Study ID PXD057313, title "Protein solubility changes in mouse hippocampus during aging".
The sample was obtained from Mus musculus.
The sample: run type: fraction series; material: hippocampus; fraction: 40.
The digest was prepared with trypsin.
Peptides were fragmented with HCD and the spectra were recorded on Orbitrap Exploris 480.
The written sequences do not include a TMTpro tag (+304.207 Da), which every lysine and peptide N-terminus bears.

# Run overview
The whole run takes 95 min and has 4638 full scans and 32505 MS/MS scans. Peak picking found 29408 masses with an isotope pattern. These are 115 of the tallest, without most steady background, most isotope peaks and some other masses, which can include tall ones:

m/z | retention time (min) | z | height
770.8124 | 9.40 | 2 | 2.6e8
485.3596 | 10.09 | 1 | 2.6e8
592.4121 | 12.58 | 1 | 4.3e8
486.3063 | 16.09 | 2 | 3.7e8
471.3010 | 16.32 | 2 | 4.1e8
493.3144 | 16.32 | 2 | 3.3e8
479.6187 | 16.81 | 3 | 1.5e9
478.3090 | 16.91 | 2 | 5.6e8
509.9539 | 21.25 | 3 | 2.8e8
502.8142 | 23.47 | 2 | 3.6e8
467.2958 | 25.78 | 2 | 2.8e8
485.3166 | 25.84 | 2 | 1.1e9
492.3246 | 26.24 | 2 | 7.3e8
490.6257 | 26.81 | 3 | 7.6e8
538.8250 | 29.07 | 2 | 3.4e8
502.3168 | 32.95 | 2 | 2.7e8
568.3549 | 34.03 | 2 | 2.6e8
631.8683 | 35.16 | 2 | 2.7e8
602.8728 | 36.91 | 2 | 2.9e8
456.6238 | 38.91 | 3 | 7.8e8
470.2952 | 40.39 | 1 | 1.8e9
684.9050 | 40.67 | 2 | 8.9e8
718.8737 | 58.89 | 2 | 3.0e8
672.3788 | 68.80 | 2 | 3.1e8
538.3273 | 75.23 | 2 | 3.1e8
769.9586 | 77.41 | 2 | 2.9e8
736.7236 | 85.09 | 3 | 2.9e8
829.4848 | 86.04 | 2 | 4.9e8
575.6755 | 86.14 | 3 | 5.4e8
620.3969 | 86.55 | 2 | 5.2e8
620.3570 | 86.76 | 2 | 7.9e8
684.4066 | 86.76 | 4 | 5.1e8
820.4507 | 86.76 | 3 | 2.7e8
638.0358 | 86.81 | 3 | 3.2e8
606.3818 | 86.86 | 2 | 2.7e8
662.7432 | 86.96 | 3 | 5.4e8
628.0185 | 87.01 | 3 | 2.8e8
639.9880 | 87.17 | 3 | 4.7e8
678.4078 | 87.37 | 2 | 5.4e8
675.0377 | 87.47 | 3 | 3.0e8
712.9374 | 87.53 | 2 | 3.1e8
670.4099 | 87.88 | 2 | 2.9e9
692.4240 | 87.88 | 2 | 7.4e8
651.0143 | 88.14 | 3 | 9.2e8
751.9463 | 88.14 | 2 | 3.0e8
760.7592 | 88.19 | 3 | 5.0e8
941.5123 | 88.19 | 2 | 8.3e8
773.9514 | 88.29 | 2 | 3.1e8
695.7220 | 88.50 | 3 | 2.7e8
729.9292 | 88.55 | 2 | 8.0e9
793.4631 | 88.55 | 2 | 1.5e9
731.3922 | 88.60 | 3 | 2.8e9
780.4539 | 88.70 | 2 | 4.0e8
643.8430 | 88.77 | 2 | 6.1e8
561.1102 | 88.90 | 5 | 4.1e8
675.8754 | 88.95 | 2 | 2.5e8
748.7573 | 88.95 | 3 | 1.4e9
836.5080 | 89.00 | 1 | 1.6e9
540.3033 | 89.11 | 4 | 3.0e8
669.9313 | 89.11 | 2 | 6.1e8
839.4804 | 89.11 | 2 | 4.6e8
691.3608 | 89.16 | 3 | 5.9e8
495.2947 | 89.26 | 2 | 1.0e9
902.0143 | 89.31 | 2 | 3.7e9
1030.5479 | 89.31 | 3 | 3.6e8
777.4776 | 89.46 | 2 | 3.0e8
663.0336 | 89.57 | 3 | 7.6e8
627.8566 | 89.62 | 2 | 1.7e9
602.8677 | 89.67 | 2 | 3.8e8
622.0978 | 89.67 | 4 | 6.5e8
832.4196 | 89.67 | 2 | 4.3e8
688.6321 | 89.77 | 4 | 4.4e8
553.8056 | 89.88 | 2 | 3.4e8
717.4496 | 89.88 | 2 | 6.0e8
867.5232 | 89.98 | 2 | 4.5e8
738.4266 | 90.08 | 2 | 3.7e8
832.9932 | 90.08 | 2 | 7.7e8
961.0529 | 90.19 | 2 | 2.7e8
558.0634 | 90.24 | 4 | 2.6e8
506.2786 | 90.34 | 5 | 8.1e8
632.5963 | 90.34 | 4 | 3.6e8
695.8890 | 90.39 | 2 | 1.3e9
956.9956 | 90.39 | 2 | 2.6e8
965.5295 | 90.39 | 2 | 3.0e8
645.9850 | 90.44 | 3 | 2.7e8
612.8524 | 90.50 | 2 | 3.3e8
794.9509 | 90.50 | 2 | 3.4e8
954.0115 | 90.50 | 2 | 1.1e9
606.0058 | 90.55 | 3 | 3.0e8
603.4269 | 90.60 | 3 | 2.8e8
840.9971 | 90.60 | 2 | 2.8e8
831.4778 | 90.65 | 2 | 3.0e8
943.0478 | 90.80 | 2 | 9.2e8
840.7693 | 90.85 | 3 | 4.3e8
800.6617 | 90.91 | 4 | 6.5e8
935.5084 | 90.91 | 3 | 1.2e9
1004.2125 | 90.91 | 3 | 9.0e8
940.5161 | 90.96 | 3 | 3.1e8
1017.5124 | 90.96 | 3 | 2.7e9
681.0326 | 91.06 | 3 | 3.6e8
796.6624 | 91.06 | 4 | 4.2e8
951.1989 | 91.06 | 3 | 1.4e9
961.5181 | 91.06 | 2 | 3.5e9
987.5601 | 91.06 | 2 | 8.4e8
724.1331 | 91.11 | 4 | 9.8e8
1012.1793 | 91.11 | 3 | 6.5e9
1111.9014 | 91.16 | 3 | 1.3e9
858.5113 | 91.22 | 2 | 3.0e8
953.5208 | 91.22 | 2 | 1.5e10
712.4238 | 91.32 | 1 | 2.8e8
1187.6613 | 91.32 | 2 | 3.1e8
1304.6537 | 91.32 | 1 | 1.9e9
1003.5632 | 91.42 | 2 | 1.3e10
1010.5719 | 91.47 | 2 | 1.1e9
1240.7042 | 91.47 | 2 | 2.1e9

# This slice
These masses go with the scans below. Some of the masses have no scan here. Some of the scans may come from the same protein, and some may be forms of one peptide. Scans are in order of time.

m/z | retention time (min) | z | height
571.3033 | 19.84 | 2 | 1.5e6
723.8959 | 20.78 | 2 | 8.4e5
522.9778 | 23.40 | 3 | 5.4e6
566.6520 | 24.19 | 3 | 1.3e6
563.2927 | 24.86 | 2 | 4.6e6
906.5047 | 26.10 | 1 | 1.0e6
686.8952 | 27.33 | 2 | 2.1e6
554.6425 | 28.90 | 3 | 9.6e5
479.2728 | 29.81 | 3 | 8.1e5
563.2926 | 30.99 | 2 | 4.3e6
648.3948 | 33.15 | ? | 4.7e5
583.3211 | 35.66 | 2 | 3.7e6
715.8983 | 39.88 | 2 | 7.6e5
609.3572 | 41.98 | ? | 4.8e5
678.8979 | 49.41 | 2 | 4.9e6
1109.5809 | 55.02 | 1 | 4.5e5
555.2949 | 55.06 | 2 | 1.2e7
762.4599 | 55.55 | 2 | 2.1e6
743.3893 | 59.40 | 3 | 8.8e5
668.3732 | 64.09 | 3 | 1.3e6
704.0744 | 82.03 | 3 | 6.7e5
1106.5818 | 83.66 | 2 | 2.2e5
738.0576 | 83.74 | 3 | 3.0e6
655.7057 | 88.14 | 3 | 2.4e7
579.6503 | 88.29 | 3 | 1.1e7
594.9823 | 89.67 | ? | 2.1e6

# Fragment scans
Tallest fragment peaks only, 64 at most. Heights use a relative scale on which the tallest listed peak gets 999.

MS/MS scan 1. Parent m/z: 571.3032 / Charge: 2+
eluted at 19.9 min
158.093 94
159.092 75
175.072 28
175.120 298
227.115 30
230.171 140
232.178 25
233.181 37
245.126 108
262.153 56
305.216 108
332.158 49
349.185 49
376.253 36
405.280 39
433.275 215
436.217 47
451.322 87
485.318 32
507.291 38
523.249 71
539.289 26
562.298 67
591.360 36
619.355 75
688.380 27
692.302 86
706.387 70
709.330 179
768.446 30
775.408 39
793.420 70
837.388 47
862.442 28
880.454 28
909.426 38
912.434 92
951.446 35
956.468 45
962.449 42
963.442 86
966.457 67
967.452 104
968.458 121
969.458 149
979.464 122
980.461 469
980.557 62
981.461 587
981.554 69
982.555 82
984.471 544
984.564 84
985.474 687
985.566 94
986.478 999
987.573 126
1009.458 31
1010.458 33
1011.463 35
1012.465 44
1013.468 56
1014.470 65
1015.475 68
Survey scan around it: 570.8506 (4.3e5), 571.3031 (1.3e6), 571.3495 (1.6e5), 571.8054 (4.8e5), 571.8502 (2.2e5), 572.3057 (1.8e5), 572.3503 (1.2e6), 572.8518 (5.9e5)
Proposed peptide: QWSSSSR
Match probability: 0.99
Source protein: Membrane-associated phosphatidylinositol transfer protein 1 (Pitpnm1, O35954)
Peak assignments: y1 +R at 175.120 | y2 +S at 262.153 | y3 +S at 349.185 | y4 +S at 436.217 | y5 +S at 523.249 | y6 +W at 709.330 | b1 +Q at 433.275 | b2 +W at 619.355 | b3 +S at 706.387 | b4 +S at 793.420 | b5 +S at 880.454 | y1-NH3 at 158.093 | y2-NH3 at 245.126 | y3-NH3 at 332.158 | y6-NH3 at 692.302 | b3-H2O at 688.380 | b4-H2O at 775.408 | b5-H2O at 862.442 | a1 at 405.280 | a2 at 591.360 | prec-H2O^2 at 562.298 | immonium W at 159.092 | whole tag at 305.216

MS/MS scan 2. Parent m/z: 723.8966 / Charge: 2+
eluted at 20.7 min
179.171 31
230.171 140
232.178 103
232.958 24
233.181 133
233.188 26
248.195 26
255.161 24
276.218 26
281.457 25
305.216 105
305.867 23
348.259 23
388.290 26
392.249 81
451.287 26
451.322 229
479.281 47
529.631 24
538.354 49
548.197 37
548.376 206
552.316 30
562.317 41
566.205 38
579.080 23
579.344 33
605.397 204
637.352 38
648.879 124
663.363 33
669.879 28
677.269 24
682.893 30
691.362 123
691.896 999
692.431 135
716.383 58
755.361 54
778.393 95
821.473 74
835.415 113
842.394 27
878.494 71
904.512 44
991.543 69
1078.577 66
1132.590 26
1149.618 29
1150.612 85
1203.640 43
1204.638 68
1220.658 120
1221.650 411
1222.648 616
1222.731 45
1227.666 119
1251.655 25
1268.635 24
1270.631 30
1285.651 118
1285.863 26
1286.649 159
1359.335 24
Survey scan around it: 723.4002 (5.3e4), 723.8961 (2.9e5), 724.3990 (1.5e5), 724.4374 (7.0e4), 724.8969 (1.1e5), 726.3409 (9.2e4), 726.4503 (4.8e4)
Proposed peptide: SSM[Oxidation]ESGPK
Match probability: 0.99
Source protein: G-protein coupled receptor-associated sorting protein 1 (Gprasp1, Q5U4C1)
Peak assignments: y1 +K at 451.322 | y2 +P at 548.376 | y3 +G at 605.397 | y4 +S at 692.431 | y5 +E at 821.473 | b1 +S at 392.249 | b2 +S at 479.281 | b4 +M[Oxidation]E at 755.361 | b5 +S at 842.394 | y6-CH4SO at 904.512 | y7-CH4SO at 991.543 | b3-CH4SO at 562.317 | b4-CH4SO at 691.362 | b5-CH4SO at 778.393 | b6-CH4SO at 835.415 | a2 at 451.287 | prec-CH4SO^2 at 691.896 | whole tag at 305.216

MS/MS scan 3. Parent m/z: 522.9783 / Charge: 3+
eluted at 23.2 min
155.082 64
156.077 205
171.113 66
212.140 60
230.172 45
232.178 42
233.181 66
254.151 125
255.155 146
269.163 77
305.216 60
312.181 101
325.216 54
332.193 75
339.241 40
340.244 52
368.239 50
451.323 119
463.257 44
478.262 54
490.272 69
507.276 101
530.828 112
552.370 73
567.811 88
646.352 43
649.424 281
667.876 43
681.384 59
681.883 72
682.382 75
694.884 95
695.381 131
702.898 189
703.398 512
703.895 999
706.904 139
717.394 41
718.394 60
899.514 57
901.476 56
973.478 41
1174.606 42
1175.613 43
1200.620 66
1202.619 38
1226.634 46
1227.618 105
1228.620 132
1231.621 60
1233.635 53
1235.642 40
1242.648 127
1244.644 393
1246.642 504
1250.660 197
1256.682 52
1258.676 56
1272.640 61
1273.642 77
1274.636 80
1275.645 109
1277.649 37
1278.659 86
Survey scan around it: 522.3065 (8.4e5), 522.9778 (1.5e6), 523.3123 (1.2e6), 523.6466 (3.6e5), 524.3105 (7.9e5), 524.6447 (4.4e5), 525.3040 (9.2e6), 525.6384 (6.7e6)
Proposed peptide: SDRGPTPTK
Match probability: 0.90
Source protein: Signal-induced proliferation-associated 1-like protein 1 (Sipa1l1, Q8C0T5)
Peak assignments: y1 +K at 451.323 | y2 +T at 552.370 | y3 +P at 649.424 | y3^2 at 325.216 | y7^2 at 530.828 | b2 +SD at 507.276 | b3^2 +R at 332.193 | b3-NH3 at 646.352 | b6-NH3 at 901.476 | whole tag at 305.216

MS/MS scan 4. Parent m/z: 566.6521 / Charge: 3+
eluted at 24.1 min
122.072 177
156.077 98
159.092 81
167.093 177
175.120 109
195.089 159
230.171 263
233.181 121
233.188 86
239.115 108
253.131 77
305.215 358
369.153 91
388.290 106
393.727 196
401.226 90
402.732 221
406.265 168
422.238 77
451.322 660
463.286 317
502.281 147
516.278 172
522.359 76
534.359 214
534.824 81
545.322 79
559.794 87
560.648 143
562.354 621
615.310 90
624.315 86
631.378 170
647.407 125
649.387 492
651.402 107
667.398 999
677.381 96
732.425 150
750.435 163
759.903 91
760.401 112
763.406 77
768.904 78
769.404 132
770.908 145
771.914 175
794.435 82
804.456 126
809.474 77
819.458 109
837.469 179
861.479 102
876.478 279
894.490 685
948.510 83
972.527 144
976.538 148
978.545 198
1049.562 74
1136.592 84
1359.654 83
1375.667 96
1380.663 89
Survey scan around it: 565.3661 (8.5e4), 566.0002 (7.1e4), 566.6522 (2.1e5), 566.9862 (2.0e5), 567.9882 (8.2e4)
Proposed peptide: TGVSTSGHTDK
Match probability: 0.99
Source protein: Zinc finger protein 532 (Znf532, Q6NXK2)
Peak assignments: y1 +K at 451.322 | y3 +TD at 667.398 | y4 +H at 804.456 | y4^2 at 402.732 | y5 +G at 861.479 | y6 +S at 948.510 | y7 +T at 1049.562 | y8 +S at 1136.592 | b1 +T at 406.265 | b2 +G at 463.286 | b3 +V at 562.354 | b4 +S at 649.387 | b5 +T at 750.435 | b6 +S at 837.469 | b7 +G at 894.490 | b8^2 +H at 516.278 | b10^2 +TD at 624.315 | y4-H2O^2 at 393.727 | y5-H2O^2 at 422.238 | y8-H2O^2 at 559.794 | b4-H2O at 631.378 | b5-H2O at 732.425 | b6-H2O at 819.458 | b7-H2O at 876.478 | b10-H2O^2 at 615.310 | a3 at 534.359 | a6 at 809.474 | prec-H2O^3 at 560.648 | internal GH-CO at 167.093 | internal GH at 195.089 | internal HT at 239.115 | whole tag at 305.215

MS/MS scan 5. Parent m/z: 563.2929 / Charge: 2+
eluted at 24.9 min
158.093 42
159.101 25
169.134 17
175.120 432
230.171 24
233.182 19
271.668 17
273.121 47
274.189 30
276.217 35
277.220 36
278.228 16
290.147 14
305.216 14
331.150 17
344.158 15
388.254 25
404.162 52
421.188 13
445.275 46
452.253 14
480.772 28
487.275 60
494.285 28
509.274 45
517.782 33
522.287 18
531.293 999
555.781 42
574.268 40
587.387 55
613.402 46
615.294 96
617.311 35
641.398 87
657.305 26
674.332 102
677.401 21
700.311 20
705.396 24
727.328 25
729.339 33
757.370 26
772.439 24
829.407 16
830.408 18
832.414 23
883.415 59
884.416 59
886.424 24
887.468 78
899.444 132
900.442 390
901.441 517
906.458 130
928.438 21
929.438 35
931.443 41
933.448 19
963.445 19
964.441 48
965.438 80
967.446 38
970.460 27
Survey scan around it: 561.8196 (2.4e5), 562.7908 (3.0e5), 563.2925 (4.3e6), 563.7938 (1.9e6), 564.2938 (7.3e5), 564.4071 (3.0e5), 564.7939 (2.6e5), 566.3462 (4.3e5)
Proposed peptide: M[Oxidation]GPVMDR
Match probability: 0.98
Source protein: Heterogeneous nuclear ribonucleoprotein M (Hnrnpm, Q9D0E1)
Peak assignments: y1 +R at 175.120 | y2 +D at 290.147 | y3 +M at 421.188 | y5 +PV at 617.311 | y6 +G at 674.332 | b1 +M[Oxidation] at 452.253 | b2 +G at 509.274 | b4 +PV at 705.396 | y1-NH3 at 158.093 | y2-NH3 at 273.121 | y3-NH3 at 404.162 | y6-NH3 at 657.305 | b2-CH4SO at 445.275 | b4-CH4SO at 641.398 | b5-CH4SO at 772.439 | b6-CH4SO at 887.468 | b6-H2O at 933.448 | a4 at 677.401 | prec-CH4SO^2 at 531.293 | whole tag at 305.216

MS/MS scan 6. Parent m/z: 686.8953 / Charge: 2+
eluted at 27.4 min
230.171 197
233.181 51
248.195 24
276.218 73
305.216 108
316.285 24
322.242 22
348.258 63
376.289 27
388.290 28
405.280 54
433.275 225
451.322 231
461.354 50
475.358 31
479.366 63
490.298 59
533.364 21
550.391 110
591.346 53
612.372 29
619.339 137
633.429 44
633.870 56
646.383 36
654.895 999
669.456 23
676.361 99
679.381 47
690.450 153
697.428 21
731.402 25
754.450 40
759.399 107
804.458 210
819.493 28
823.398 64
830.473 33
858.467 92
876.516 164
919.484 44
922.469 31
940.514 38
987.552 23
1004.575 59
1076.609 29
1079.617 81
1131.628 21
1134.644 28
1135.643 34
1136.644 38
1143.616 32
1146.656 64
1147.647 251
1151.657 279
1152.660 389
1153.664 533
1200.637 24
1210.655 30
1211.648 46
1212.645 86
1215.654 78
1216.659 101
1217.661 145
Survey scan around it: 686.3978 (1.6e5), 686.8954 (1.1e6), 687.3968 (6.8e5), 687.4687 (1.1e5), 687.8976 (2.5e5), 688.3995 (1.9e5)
Proposed peptide: QGEGM[Oxidation]VK
Match probability: 0.99
Source protein: Ferrochelatase, mitochondrial (Fech, P22315)
Peak assignments: y1 +K at 451.322 | y2 +V at 550.391 | y3 +M[Oxidation] at 697.428 | y4 +G at 754.450 | y6 +GE at 940.514 | b1 +Q at 433.275 | b2 +G at 490.298 | b3 +E at 619.339 | b4 +G at 676.361 | b5 +M[Oxidation] at 823.398 | b6 +V at 922.469 | y2-NH3 at 533.364 | y3-CH4SO at 633.429 | y4-CH4SO at 690.450 | y5-CH4SO at 819.493 | y6-CH4SO at 876.516 | b5-CH4SO at 759.399 | b6-CH4SO at 858.467 | a1 at 405.280 | a3 at 591.346 | prec-CH4SO^2 at 654.895 | whole tag at 305.216

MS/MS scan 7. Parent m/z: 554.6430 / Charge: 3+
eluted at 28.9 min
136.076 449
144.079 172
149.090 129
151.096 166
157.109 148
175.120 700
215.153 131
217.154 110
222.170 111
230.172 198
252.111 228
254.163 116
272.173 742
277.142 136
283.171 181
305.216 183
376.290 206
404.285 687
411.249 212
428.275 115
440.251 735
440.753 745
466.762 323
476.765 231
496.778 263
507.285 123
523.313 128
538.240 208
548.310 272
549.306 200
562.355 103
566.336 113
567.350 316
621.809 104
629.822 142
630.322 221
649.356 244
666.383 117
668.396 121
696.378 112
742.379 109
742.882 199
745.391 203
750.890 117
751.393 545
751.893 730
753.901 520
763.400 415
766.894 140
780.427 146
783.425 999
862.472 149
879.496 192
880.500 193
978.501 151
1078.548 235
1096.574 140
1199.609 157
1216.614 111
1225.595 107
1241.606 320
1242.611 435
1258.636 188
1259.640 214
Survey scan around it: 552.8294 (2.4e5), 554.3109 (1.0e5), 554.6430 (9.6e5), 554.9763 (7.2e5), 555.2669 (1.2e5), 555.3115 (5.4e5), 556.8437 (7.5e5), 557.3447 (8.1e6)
Proposed peptide: VYTDVNTHRPR
Match probability: 0.99
Source protein: Casein kinase II subunit alpha (Csnk2a1, Q60737)
Peak assignments: y1 +R at 175.120 | y2 +P at 272.173 | y3 +R at 428.275 | y4^2 +H at 283.171 | y5 +T at 666.383 | y6 +N at 780.427 | y7 +V at 879.496 | y7^2 at 440.251 | y10 +YTD at 1258.636 | y10^2 at 629.822 | b1 +V at 404.285 | b2 +Y at 567.350 | b3 +T at 668.396 | b4 +D at 783.425 | y1-H2O at 157.109 | y2-H2O at 254.163 | y3-NH3 at 411.249 | y4-NH3 at 548.310 | y5-NH3 at 649.356 | y6-NH3 at 763.400 | y7-NH3 at 862.472 | y9-NH3 at 1078.548 | y10-NH3 at 1241.606 | a1 at 376.290 | immonium Y at 136.076 | whole tag at 305.216 | y7^2 M+1 at 440.753 | y7 M+1 at 880.500 | y10-NH3 M+1 at 1242.611 | y10 M+1 at 1259.640

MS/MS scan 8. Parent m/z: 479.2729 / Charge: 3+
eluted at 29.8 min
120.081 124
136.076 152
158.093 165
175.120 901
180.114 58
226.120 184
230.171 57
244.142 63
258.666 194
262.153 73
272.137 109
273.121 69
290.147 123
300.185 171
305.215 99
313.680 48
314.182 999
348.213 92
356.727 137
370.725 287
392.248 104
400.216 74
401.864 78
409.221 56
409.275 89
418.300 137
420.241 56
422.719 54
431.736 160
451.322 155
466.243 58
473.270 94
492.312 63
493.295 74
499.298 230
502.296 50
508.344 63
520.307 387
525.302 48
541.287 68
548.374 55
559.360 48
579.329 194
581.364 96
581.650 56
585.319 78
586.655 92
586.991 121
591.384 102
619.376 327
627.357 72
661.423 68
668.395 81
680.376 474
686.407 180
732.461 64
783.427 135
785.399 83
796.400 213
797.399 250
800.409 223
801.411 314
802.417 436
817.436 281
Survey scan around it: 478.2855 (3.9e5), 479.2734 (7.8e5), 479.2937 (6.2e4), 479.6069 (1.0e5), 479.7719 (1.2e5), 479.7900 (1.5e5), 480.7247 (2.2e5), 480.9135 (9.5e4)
Proposed peptide: SQVHTLQYR
Match probability: 0.99
Source protein: Ectonucleotide pyrophosphatase/phosphodiesterase family member 5 (Enpp5, Q9EQG7)
Peak assignments: y1 +R at 175.120 | y3 +QY at 466.243 | y4 +L at 579.329 | y5 +T at 680.376 | y6 +H at 817.436 | y6^2 at 409.221 | b1 +S at 392.248 | b2 +Q at 520.307 | b3 +V at 619.376 | y1-NH3 at 158.093 | y6-NH3 at 800.409 | y6-H2O^2 at 400.216 | b2-H2O at 502.296 | b5-H2O^2 at 420.241 | a2 at 492.312 | a3 at 591.384 | prec-H2O^3 at 473.270 | immonium Y at 136.076 | whole tag at 305.215

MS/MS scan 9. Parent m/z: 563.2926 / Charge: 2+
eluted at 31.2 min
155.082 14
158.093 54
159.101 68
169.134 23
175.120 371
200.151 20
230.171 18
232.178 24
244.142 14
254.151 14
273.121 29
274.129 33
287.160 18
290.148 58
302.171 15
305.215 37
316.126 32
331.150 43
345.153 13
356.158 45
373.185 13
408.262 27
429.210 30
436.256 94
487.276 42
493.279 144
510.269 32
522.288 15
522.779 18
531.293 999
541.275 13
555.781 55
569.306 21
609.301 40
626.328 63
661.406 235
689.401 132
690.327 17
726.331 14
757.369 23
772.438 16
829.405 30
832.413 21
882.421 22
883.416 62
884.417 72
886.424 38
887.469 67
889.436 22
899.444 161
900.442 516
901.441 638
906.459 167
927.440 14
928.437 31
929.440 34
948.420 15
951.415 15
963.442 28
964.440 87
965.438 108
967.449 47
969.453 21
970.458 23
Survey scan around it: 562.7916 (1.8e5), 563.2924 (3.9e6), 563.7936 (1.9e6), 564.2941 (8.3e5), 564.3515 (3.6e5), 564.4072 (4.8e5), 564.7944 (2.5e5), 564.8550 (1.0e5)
Proposed peptide: MGPVM[Oxidation]DR
Match probability: 0.98
Source protein: Heterogeneous nuclear ribonucleoprotein M (Hnrnpm, Q9D0E1)
Peak assignments: y1 +R at 175.120 | y2 +D at 290.148 | y6 at 690.327 | b1 +M at 436.256 | b2 +G at 493.279 | b4 +PV at 689.401 | y1-NH3 at 158.093 | y2-NH3 at 273.121 | y3-CH4SO at 373.185 | y5-CH4SO at 569.306 | y6-CH4SO at 626.328 | b5-CH4SO at 772.438 | b6-CH4SO at 887.469 | a1 at 408.262 | a4 at 661.406 | prec-CH4SO^2 at 531.293 | whole tag at 305.215

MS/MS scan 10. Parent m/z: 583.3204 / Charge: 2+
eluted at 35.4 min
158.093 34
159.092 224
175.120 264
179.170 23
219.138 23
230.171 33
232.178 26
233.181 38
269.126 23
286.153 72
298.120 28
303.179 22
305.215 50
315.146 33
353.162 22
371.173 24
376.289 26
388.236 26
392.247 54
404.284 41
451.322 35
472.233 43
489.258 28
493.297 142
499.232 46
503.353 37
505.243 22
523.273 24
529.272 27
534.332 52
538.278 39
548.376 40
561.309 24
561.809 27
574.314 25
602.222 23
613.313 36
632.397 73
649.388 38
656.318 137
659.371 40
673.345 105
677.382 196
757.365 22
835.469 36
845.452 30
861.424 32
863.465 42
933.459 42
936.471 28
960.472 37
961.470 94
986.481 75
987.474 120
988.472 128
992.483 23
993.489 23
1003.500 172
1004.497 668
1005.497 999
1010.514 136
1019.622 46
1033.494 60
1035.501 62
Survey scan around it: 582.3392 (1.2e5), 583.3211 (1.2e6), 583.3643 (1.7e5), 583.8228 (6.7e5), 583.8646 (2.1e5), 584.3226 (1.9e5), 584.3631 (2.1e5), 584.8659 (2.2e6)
Proposed peptide: STPSWQR
Match probability: 0.95
Source protein: Signal-induced proliferation-associated 1-like protein 1 (Sipa1l1, Q8C0T5)
Peak assignments: y1 +R at 175.120 | y2 +Q at 303.179 | y3 +W at 489.258 | y5 +PS at 673.345 | b1 +S at 392.247 | b2 +T at 493.297 | b4 +PS at 677.382 | b5 +W at 863.465 | y1-NH3 at 158.093 | y2-NH3 at 286.153 | y3-NH3 at 472.233 | y5-NH3 at 656.318 | y6-NH3 at 757.365 | b4-H2O at 659.371 | b5-H2O at 845.452 | a4 at 649.388 | a5 at 835.469 | prec-H2O^2 at 574.314 | internal PSW-H2O at 353.162 | internal PSW at 371.173 | internal PSWQ at 499.232 | immonium W at 159.092 | whole tag at 305.215

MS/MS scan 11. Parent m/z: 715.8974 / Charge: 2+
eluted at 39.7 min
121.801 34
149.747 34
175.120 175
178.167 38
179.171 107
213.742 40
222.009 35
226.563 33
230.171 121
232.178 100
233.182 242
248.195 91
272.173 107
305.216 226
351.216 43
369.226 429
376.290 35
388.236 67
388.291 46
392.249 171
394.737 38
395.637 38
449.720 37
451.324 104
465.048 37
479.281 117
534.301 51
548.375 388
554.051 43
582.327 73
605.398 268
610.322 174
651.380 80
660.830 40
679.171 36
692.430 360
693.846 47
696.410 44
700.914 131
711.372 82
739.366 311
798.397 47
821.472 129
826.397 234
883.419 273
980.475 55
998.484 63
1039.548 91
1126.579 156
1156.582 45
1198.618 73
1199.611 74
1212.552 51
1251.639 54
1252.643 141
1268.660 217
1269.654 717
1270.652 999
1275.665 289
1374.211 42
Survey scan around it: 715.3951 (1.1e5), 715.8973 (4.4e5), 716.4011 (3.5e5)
Relative to scan 2, the neutral mass is about 16.00 Da lighter. Shared peaks include scan 2's b1, b2, y1, y2, y3, y4 and y5. Shifted by that mass: that scan's b4 to 739.366, b5 to 826.397.
Proposed peptide: SSMESGPK
Match probability: 0.99
Source protein: G-protein coupled receptor-associated sorting protein 1 (Gprasp1, Q5U4C1)
Peak assignments: y1 +K at 451.324 | y2 +P at 548.375 | y3 +G at 605.398 | y4 +S at 692.430 | y5 +E at 821.472 | y7 +SM at 1039.548 | b1 +S at 392.249 | b2 +S at 479.281 | b3 +M at 610.322 | b4 +E at 739.366 | b5 +S at 826.397 | b6 +G at 883.419 | b7 +P at 980.475 | a3 at 582.327 | a4 at 711.372 | a5 at 798.397 | whole tag at 305.216

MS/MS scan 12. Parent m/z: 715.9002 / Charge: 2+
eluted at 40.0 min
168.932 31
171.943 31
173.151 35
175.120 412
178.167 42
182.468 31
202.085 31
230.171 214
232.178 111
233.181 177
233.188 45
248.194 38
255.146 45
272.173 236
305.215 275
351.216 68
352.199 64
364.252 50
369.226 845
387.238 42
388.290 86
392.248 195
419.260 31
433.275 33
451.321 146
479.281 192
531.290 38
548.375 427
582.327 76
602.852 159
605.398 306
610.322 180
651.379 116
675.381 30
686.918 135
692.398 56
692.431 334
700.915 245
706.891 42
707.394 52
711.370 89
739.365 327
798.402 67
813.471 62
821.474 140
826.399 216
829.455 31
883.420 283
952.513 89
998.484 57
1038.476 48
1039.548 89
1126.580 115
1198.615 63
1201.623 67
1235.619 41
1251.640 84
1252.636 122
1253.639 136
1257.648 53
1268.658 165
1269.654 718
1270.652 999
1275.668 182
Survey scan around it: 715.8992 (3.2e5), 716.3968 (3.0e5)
Same precursor as scan 11 and at about the same time. Shared peaks include scan 11's b5, b6, y1, y2, y3, y4, y5 and y7.
Proposed peptide: SSMESGPK
Match probability: 0.99
Source protein: G-protein coupled receptor-associated sorting protein 1 (Gprasp1, Q5U4C1)
Peak assignments: y1 +K at 451.321 | y2 +P at 548.375 | y3 +G at 605.398 | y4 +S at 692.431 | y5 +E at 821.474 | y6 +M at 952.513 | y7 +S at 1039.548 | b1 +S at 392.248 | b2 +S at 479.281 | b3 +M at 610.322 | b4 +E at 739.365 | b5 +S at 826.399 | b6 +G at 883.420 | a1 at 364.252 | a3 at 582.327 | a4 at 711.370 | a5 at 798.402 | prec-H2O^2 at 706.891 | whole tag at 305.215 | prec-H2O^2 M+1 at 707.394

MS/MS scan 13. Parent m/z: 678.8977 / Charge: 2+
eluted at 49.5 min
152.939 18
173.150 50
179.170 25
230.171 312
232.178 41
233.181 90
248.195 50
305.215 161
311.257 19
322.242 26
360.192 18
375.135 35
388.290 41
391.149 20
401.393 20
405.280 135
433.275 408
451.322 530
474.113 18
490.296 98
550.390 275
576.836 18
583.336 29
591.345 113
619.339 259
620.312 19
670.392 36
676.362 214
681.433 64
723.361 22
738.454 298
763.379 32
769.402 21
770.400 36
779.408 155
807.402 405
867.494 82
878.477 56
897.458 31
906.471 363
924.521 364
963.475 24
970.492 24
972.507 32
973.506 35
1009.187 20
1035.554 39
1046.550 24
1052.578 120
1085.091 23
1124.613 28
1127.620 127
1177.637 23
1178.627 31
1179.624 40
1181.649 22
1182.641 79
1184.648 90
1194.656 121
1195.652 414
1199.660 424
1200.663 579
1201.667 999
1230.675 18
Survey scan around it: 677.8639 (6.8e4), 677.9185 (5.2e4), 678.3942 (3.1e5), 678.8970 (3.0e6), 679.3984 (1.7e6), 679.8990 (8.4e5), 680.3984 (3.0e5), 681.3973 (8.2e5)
Compared with scan 6, this peptide measures about 16.00 Da lighter. Shared peaks include scan 6's b1, b2, b3, b4, y1 and y2. Moved by the same mass: that scan's b5 to 807.402, b6 to 906.471, y3 to 681.433, y4 to 738.454, y6 to 924.521.
Proposed peptide: QGEGMVK
Match probability: 0.99
Source protein: Ferrochelatase, mitochondrial (Fech, P22315)
Peak assignments: y1 +K at 451.322 | y2 +V at 550.390 | y3 +M at 681.433 | y4 +G at 738.454 | y5 +E at 867.494 | y6 +G at 924.521 | b1 +Q at 433.275 | b2 +G at 490.296 | b3 +E at 619.339 | b4 +G at 676.362 | b5 +M at 807.402 | b6 +V at 906.471 | a1 at 405.280 | a3 at 591.345 | a5 at 779.408 | a6 at 878.477 | internal GEGM at 375.135 | whole tag at 305.215

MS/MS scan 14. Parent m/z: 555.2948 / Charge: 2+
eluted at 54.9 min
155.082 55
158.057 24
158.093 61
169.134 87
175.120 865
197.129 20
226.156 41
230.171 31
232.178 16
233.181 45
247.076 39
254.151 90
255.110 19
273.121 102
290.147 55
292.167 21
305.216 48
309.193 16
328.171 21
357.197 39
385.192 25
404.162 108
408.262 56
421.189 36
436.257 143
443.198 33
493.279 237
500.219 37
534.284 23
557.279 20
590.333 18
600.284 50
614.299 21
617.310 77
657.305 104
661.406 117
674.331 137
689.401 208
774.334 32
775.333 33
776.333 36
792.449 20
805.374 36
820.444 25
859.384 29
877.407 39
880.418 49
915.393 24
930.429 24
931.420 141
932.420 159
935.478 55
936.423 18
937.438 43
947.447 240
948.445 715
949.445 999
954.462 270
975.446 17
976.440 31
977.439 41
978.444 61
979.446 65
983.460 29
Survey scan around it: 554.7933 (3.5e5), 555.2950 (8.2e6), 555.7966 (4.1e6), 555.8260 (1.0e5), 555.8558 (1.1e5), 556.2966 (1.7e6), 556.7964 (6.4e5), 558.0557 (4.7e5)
Against scan 9, this peptide measures about 16.00 Da lighter. Shared peaks include scan 9's b1, b2, b4, y1 and y2. Shifted by that mass: scan 9's y6 to 674.331.
Proposed peptide: MGPVMDR
Match probability: 0.98
Source protein: Heterogeneous nuclear ribonucleoprotein M (Hnrnpm, Q9D0E1)
Peak assignments: y1 +R at 175.120 | y2 +D at 290.147 | y3 +M at 421.189 | y5 +PV at 617.310 | y6 +G at 674.331 | b1 +M at 436.257 | b2 +G at 493.279 | b3 +P at 590.333 | b4 +V at 689.401 | b5 +M at 820.444 | b6 +D at 935.478 | y1-NH3 at 158.093 | y2-NH3 at 273.121 | y3-NH3 at 404.162 | y5-NH3 at 600.284 | y6-NH3 at 657.305 | a1 at 408.262 | a4 at 661.406 | a5 at 792.449 | internal GPV at 254.151 | internal PVM at 328.171 | internal GPVM at 385.192 | internal PVMD at 443.198 | whole tag at 305.216

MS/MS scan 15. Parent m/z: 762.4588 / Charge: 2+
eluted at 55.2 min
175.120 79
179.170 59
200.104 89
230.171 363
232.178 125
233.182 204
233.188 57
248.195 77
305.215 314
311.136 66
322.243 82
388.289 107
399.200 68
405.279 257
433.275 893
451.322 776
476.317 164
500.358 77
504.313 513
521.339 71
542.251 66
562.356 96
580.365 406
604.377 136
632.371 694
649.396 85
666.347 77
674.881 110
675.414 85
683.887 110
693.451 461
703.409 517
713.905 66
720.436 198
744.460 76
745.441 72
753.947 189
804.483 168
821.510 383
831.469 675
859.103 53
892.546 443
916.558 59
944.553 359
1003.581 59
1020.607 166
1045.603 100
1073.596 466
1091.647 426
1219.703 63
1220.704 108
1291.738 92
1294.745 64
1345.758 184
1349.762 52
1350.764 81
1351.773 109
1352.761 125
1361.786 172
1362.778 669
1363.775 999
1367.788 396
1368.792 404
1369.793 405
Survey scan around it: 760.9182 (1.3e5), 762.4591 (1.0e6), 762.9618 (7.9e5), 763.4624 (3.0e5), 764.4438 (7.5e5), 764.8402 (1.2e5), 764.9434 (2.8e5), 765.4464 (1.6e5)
Proposed peptide: QAQAQLEK
Match probability: 0.99
Source protein: Voltage-dependent L-type calcium channel subunit beta-2 (Cacnb2, Q8CC27)
Peak assignments: y1 +K at 451.322 | y2 +E at 580.365 | y3 +L at 693.451 | y4 +Q at 821.510 | y5 +A at 892.546 | y6 +Q at 1020.607 | y7 +A at 1091.647 | b1 +Q at 433.275 | b2 +A at 504.313 | b3 +Q at 632.371 | b4 +A at 703.409 | b5 +Q at 831.469 | b6 +L at 944.553 | b7 +E at 1073.596 | y2-H2O at 562.356 | y4-NH3 at 804.483 | y6-NH3 at 1003.581 | a1 at 405.279 | a2 at 476.317 | a3 at 604.377 | a4 at 675.414 | a6 at 916.558 | a7 at 1045.603 | prec-NH3^2 at 753.947 | internal AQ at 200.104 | internal AQAQ at 399.200 | whole tag at 305.215

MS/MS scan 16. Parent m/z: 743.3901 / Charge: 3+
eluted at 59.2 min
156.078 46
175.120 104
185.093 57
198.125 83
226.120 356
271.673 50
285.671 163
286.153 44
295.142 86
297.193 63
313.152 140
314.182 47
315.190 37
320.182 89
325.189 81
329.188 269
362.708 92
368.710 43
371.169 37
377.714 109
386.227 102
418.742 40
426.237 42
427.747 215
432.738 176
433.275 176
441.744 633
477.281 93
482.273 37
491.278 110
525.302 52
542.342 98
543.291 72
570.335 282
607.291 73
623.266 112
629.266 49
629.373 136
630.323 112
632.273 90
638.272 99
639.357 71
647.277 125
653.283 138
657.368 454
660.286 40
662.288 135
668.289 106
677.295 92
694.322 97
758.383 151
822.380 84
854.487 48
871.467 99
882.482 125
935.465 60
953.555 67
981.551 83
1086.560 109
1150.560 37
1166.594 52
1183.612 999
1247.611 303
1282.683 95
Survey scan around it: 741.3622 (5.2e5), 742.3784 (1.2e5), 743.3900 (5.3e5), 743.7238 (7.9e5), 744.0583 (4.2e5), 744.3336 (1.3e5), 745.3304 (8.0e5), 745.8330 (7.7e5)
Proposed peptide: GAHSPQVPSQLQSPM[Oxidation]TSR
Match probability: 0.99
Source protein: Signal-induced proliferation-associated 1-like protein 1 (Sipa1l1, Q8C0T5)
Peak assignments: y1 +R at 175.120 | y5 at 607.291 | y6 +S at 694.322 | y7 +Q at 822.380 | y8 +L at 935.465 | y10 +SQ at 1150.560 | y11 +P at 1247.611 | b2 +GA at 433.275 | b3 +H at 570.335 | b3^2 at 285.671 | b4 +S at 657.368 | b4^2 at 329.188 | b5^2 +P at 377.714 | b6 +Q at 882.482 | b6^2 at 441.744 | b7 +V at 981.551 | b7^2 at 491.278 | y5-CH4SO at 543.291 | y5-H2O^2 at 295.142 | y6-CH4SO at 630.323 | y6-NH3 at 677.295 | y7-CH4SO at 758.383 | y8-CH4SO at 871.467 | y10-CH4SO at 1086.560 | y11-CH4SO at 1183.612 | y12-CH4SO at 1282.683 | b4-H2O at 639.357 | b4-H2O^2 at 320.182 | b5-H2O^2 at 368.710 | b6-H2O^2 at 432.738 | b7-H2O^2 at 482.273 | a3 at 542.342 | a4 at 629.373 | a6 at 854.487 | a7 at 953.555 | internal SP at 185.093 | internal PQ-CO at 198.125 | internal PQ at 226.120 | internal SPQ at 313.152 | internal PQV at 325.189 | internal PSQL at 426.237

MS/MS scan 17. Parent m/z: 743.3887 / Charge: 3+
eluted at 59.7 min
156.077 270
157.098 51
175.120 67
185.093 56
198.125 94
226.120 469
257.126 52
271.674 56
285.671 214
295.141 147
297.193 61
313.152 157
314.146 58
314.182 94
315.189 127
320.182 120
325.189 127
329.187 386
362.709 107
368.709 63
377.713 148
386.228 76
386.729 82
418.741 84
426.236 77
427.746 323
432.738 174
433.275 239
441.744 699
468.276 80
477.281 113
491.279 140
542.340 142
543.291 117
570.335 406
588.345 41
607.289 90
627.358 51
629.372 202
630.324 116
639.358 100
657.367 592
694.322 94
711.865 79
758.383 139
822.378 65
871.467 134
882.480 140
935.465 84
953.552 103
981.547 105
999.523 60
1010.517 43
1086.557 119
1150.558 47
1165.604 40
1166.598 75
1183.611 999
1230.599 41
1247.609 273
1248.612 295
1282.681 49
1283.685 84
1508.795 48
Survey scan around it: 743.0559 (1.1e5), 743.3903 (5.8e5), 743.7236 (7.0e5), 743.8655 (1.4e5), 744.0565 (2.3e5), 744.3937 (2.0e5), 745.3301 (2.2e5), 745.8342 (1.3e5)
Same precursor as scan 16. Recurring here: that scan's b7^2, y1, y5, y6, y7, y8, y10 and y11.
Proposed peptide: GAHSPQVPSQLQSPM[Oxidation]TSR
Match probability: 0.99
Source protein: Signal-induced proliferation-associated 1-like protein 1 (Sipa1l1, Q8C0T5)
Peak assignments: y1 +R at 175.120 | y5 at 607.289 | y6 +S at 694.322 | y7 +Q at 822.378 | y8 +L at 935.465 | y10 +SQ at 1150.558 | y11 +P at 1247.609 | b2 +GA at 433.275 | b3 +H at 570.335 | b3^2 at 285.671 | b4 +S at 657.367 | b4^2 at 329.187 | b5^2 +P at 377.713 | b6 +Q at 882.480 | b6^2 at 441.744 | b7 +V at 981.547 | b7^2 at 491.279 | y5-CH4SO at 543.291 | y5-H2O^2 at 295.141 | y6-CH4SO at 630.324 | y7-CH4SO at 758.383 | y8-CH4SO at 871.467 | y9-CH4SO at 999.523 | y10-CH4SO at 1086.557 | y11-CH4SO at 1183.611 | y12-CH4SO at 1282.681 | b4-H2O at 639.358 | b4-H2O^2 at 320.182 | b5-H2O^2 at 368.709 | b6-H2O^2 at 432.738 | a3 at 542.340 | a4 at 629.372 | a7 at 953.552 | internal SP-CO at 157.098 | internal SP at 185.093 | internal PQ-CO at 198.125 | internal PQ at 226.120 | internal SPQ at 313.152 | internal PQV at 325.189 | internal PSQL at 426.236 | y11 M+1 at 1248.612

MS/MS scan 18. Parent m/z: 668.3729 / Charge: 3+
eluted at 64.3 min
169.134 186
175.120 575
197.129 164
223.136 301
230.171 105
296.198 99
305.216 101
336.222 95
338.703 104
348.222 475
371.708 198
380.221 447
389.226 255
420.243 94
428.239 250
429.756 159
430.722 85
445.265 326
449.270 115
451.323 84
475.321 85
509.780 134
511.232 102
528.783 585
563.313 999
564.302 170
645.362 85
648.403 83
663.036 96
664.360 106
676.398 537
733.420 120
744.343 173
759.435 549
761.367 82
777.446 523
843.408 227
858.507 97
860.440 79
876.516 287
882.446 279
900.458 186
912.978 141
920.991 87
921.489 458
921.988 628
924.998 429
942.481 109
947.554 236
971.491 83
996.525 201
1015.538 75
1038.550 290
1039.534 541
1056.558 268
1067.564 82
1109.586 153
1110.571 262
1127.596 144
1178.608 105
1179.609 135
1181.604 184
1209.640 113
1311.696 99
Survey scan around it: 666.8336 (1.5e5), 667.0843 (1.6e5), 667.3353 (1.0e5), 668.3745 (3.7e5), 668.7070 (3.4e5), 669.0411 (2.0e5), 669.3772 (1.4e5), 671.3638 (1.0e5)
Proposed peptide: GSNLTVAPVVNSDNRR
Match probability: 0.99
Source protein: Rho GTPase-activating protein 21 (Arhgap21, Q6DFV3)
Peak assignments: y1 +R at 175.120 | y3 +NR at 445.265 | y3^2 at 223.136 | y6 +NSD at 761.367 | y7 +V at 860.440 | y7^2 at 430.722 | y9 +PV at 1056.558 | y9^2 at 528.783 | y10 +A at 1127.596 | y10^2 at 564.302 | y12^2 +TV at 664.360 | b2 +GS at 449.270 | b3 +N at 563.313 | b4 +L at 676.398 | b5 +T at 777.446 | b6 +V at 876.516 | b7 +A at 947.554 | y3-NH3 at 428.239 | y6-NH3 at 744.343 | y7-NH3 at 843.408 | y8-NH3 at 942.481 | y9-H2O at 1038.550 | y9-NH3 at 1039.534 | y10-H2O at 1109.586 | y10-NH3 at 1110.571 | y11-NH3 at 1209.640 | b5-H2O at 759.435 | b6-H2O at 858.507 | a4 at 648.403 | internal PV-CO at 169.134 | internal PV at 197.129 | internal PVV at 296.198 | whole tag at 305.216

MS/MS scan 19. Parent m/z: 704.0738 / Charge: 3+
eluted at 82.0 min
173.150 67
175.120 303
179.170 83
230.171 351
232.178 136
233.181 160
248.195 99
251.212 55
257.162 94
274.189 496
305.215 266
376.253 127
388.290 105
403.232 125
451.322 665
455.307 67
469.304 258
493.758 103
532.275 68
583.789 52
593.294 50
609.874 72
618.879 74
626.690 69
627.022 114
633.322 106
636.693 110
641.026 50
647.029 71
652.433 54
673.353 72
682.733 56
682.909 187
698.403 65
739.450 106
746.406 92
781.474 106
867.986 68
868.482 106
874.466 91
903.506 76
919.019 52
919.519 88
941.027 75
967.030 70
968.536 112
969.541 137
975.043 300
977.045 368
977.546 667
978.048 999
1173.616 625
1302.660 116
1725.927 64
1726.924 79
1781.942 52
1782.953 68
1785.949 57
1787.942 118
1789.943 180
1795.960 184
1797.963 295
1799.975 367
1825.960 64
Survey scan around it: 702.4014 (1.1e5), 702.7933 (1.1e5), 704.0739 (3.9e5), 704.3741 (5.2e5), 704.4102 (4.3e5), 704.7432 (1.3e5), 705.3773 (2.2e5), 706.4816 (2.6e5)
Proposed peptide: AKEPTTQITEEVR
Match probability: 0.99
Source protein: Inositol 1,4,5-trisphosphate-gated calcium channel ITPR1 (Itpr1, P11881)
Peak assignments: y1 +R at 175.120 | y2 +V at 274.189 | y3 +E at 403.232 | y4 +E at 532.275 | y5 +T at 633.322 | y6 +I at 746.406 | y7 +Q at 874.466 | y10 +PTT at 1173.616 | y11 +E at 1302.660 | y12^2 +K at 867.986 | b1 +A at 376.253 | b3^2 +KE at 469.304 | b6^2 +PTT at 618.879 | b7^2 +Q at 682.909 | b8^2 +I at 739.450 | b11^2 +TEE at 919.019 | y2-NH3 at 257.162 | b6-H2O^2 at 609.874 | prec-NH3^3 at 698.403 | whole tag at 305.215 | y12^2 M+1 at 868.482 | b11^2 M+1 at 919.519

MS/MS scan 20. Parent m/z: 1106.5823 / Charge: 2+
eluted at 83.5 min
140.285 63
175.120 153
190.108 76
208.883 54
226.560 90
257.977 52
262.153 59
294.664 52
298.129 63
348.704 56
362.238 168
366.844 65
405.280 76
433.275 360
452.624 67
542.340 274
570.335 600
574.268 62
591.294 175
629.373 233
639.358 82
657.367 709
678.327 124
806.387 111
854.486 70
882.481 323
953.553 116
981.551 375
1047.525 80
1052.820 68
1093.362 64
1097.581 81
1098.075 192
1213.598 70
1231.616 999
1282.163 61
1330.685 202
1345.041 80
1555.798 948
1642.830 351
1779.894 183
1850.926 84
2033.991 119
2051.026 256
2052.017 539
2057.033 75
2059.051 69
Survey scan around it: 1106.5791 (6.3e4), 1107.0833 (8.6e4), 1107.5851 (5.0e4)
Compared with scan 17, this peptide measures about 15.99 Da lighter. Shared peaks include scan 17's b2, b3, b4, b6, b7 and y1. Moved by the same mass: scan 17's y5 to 591.294, y6 to 678.327, y7 to 806.387, y11 to 1231.616.
Proposed peptide: GAHSPQVPSQLQSPMTSR
Match probability: 0.99
Source protein: Signal-induced proliferation-associated 1-like protein 1 (Sipa1l1, Q8C0T5)
Peak assignments: y1 +R at 175.120 | y2 +S at 262.153 | y5 +PMT at 591.294 | y6 +S at 678.327 | y7 +Q at 806.387 | y9 +QL at 1047.525 | y11 +PS at 1231.616 | y12 +V at 1330.685 | y14 +PQ at 1555.798 | y15 +S at 1642.830 | y16 +H at 1779.894 | y17 +A at 1850.926 | b1 +G at 362.238 | b2 +A at 433.275 | b3 +H at 570.335 | b4 +S at 657.367 | b6 +PQ at 882.481 | b7 +V at 981.551 | y5-NH3 at 574.268 | y11-H2O at 1213.598 | b4-H2O at 639.358 | a2 at 405.280 | a3 at 542.340 | a4 at 629.373 | a6 at 854.486 | a7 at 953.553 | prec-H2O^2 at 1097.581 | prec-NH3^2 at 1098.075

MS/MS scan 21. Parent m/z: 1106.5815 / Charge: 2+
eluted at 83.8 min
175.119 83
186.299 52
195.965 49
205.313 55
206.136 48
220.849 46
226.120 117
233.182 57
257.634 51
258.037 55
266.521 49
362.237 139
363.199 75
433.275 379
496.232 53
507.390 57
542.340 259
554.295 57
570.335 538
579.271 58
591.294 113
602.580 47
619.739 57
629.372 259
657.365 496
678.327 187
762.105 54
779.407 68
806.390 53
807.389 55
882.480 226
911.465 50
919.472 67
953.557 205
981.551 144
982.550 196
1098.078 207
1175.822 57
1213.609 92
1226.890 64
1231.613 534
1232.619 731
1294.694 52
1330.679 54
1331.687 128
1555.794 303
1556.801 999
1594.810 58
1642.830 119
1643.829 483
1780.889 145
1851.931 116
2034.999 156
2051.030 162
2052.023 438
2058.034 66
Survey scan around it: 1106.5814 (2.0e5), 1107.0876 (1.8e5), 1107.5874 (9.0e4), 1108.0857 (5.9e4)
The same precursor as scan 20 and at about the same time. Shared peaks include scan 20's y1, y5, y6, y7, y11, y12, y14 and y15.
Proposed peptide: GAHSPQVPSQLQSPMTSR
Match probability: 0.99
Source protein: Signal-induced proliferation-associated 1-like protein 1 (Sipa1l1, Q8C0T5)
Peak assignments: y1 +R at 175.119 | y3 +TS at 363.199 | y5 +PM at 591.294 | y6 +S at 678.327 | y7 +Q at 806.390 | y8 +L at 919.472 | y11 +PSQ at 1231.613 | y12 +V at 1330.679 | y14 +PQ at 1555.794 | y15 +S at 1642.830 | b1 +G at 362.237 | b2 +A at 433.275 | b3 +H at 570.335 | b4 +S at 657.365 | b6 +PQ at 882.480 | b7 +V at 981.551 | y11-H2O at 1213.609 | a3 at 542.340 | a4 at 629.372 | a7 at 953.557 | prec-NH3^2 at 1098.078 | internal PQ at 226.120 | internal PSQLQ at 554.295 | y7 M+1 at 807.389 | y11 M+1 at 1232.619

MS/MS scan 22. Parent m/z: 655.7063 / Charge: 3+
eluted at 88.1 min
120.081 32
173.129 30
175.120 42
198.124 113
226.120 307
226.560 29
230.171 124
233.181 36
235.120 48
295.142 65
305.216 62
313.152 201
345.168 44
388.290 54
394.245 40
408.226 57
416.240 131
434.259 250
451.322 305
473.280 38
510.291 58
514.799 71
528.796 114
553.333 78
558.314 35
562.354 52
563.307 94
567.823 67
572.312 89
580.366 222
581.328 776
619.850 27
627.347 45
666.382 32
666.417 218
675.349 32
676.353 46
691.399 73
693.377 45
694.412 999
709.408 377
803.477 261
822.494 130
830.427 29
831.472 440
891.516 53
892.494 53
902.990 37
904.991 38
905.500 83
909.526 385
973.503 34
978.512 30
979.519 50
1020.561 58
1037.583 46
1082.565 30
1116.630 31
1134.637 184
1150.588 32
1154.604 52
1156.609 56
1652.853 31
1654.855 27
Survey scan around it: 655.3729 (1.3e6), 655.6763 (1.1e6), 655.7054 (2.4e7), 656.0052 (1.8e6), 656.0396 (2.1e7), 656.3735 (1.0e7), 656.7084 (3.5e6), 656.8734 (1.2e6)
Proposed peptide: EFIHPQSIEEK
Match probability: 0.99
Source protein: Arginyl-tRNA--protein transferase 1 (Ate1, Q9Z2A5)
Peak assignments: y1 +K at 451.322 | y2 +E at 580.366 | y3 +E at 709.408 | y4 +I at 822.494 | y5 +S at 909.526 | y6 +Q at 1037.583 | y7 +P at 1134.637 | y7^2 at 567.823 | b1 +E at 434.259 | b2 +F at 581.328 | b3 +I at 694.412 | b4 +H at 831.472 | b4^2 at 416.240 | b6^2 +PQ at 528.796 | b7^2 +S at 572.312 | b9^2 +IE at 693.377 | y2-H2O at 562.354 | y3-H2O at 691.399 | y5-H2O at 891.516 | y5-NH3 at 892.494 | y6-NH3 at 1020.561 | y6-H2O^2 at 510.291 | y7-H2O at 1116.630 | y8-H2O^2 at 627.347 | b8-H2O^2 at 619.850 | a2 at 553.333 | a3 at 666.417 | a4 at 803.477 | internal PQ-CO at 198.124 | internal PQ at 226.120 | internal HP at 235.120 | internal PQS-H2O at 295.142 | internal PQS at 313.152 | immonium F at 120.081 | whole tag at 305.216

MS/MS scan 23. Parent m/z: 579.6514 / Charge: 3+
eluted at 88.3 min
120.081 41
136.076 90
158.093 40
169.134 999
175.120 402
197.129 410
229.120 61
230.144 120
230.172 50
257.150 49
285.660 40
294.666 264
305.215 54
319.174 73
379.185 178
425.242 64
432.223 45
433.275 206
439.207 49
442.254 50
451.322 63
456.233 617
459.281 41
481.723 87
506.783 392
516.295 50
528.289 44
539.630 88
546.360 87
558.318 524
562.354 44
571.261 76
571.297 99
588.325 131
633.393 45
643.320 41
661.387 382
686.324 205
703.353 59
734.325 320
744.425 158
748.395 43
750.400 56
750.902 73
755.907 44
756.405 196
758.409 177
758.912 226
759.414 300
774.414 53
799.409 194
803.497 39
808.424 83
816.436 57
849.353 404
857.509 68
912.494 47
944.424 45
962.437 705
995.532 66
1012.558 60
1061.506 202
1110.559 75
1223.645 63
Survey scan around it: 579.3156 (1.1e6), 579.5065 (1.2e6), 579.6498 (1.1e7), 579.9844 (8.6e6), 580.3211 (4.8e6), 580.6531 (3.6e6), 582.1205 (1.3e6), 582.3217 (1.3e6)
Proposed peptide: QLDM[Oxidation]ILDEQRR
Match probability: 0.99
Source protein: Protein ERGIC-53 (Lman1, Q9D0F3)
Peak assignments: y1 +R at 175.120 | y3 +QR at 459.281 | y3^2 at 230.144 | y4 +E at 588.325 | y4^2 at 294.666 | y5 +D at 703.353 | y6 +L at 816.436 | b1 +Q at 433.275 | b2 +L at 546.360 | b3 +D at 661.387 | b4 +M[Oxidation] at 808.424 | y1-NH3 at 158.093 | y3-NH3 at 442.254 | y4-NH3 at 571.297 | y4-H2O^2 at 285.660 | y5-NH3 at 686.324 | y6-NH3 at 799.409 | y7-NH3 at 912.494 | y8-CH4SO at 1012.558 | b4-CH4SO at 744.425 | b5-CH4SO at 857.509 | a3 at 633.393 | prec-CH4SO^3 at 558.318 | whole tag at 305.215

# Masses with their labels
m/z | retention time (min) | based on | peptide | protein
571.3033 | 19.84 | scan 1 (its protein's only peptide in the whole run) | QWSSSSR | Pitpnm1 (rests on one peptide)
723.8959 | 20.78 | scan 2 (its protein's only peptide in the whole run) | SSM[Oxidation]ESGPK | Gprasp1 (rests on one peptide)
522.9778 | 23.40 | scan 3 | SDRGPTPTK | Sipa1l1
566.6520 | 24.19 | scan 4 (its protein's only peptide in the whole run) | TGVSTSGHTDK | Znf532 (rests on one peptide)
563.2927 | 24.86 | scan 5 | M[Oxidation]GPVMDR | Hnrnpm
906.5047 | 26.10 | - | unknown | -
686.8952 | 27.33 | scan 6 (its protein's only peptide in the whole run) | QGEGM[Oxidation]VK | Fech (rests on one peptide)
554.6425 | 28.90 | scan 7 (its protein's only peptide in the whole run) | VYTDVNTHRPR | Csnk2a1 (rests on one peptide)
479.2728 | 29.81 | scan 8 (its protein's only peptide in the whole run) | SQVHTLQYR | Enpp5 (rests on one peptide)
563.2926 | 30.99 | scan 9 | MGPVM[Oxidation]DR | Hnrnpm
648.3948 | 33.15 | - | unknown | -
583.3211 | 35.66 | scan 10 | STPSWQR | Sipa1l1
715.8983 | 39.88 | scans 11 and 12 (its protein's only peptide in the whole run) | SSMESGPK | Gprasp1 (rests on one peptide)
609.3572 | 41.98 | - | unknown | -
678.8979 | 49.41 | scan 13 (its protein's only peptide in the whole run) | QGEGMVK | Fech (rests on one peptide)
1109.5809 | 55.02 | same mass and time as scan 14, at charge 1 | MGPVMDR | Hnrnpm
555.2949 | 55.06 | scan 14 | MGPVMDR | Hnrnpm
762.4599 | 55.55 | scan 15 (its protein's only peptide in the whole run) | QAQAQLEK | Cacnb2 (rests on one peptide)
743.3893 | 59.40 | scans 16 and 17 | GAHSPQVPSQLQSPM[Oxidation]TSR | Sipa1l1
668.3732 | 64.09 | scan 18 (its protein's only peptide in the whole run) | GSNLTVAPVVNSDNRR | Arhgap21 (rests on one peptide)
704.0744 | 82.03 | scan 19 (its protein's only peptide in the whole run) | AKEPTTQITEEVR | Itpr1 (rests on one peptide)
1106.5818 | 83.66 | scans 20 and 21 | GAHSPQVPSQLQSPMTSR | Sipa1l1
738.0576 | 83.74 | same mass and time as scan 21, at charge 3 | GAHSPQVPSQLQSPMTSR | Sipa1l1
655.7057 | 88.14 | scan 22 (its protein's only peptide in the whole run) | EFIHPQSIEEK | Ate1 (rests on one peptide)
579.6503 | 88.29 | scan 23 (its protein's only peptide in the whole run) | QLDM[Oxidation]ILDEQRR | Lman1 (rests on one peptide)
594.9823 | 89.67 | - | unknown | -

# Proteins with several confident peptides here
- Scans 3, 10, 16, 17, 20 and 21: 3 peptides of Signal-induced proliferation-associated 1-like protein 1 (Sipa1l1, Q8C0T5). These scans cover residues 234-242, 1075-1092 and 1200-1206 of its 1782 residues.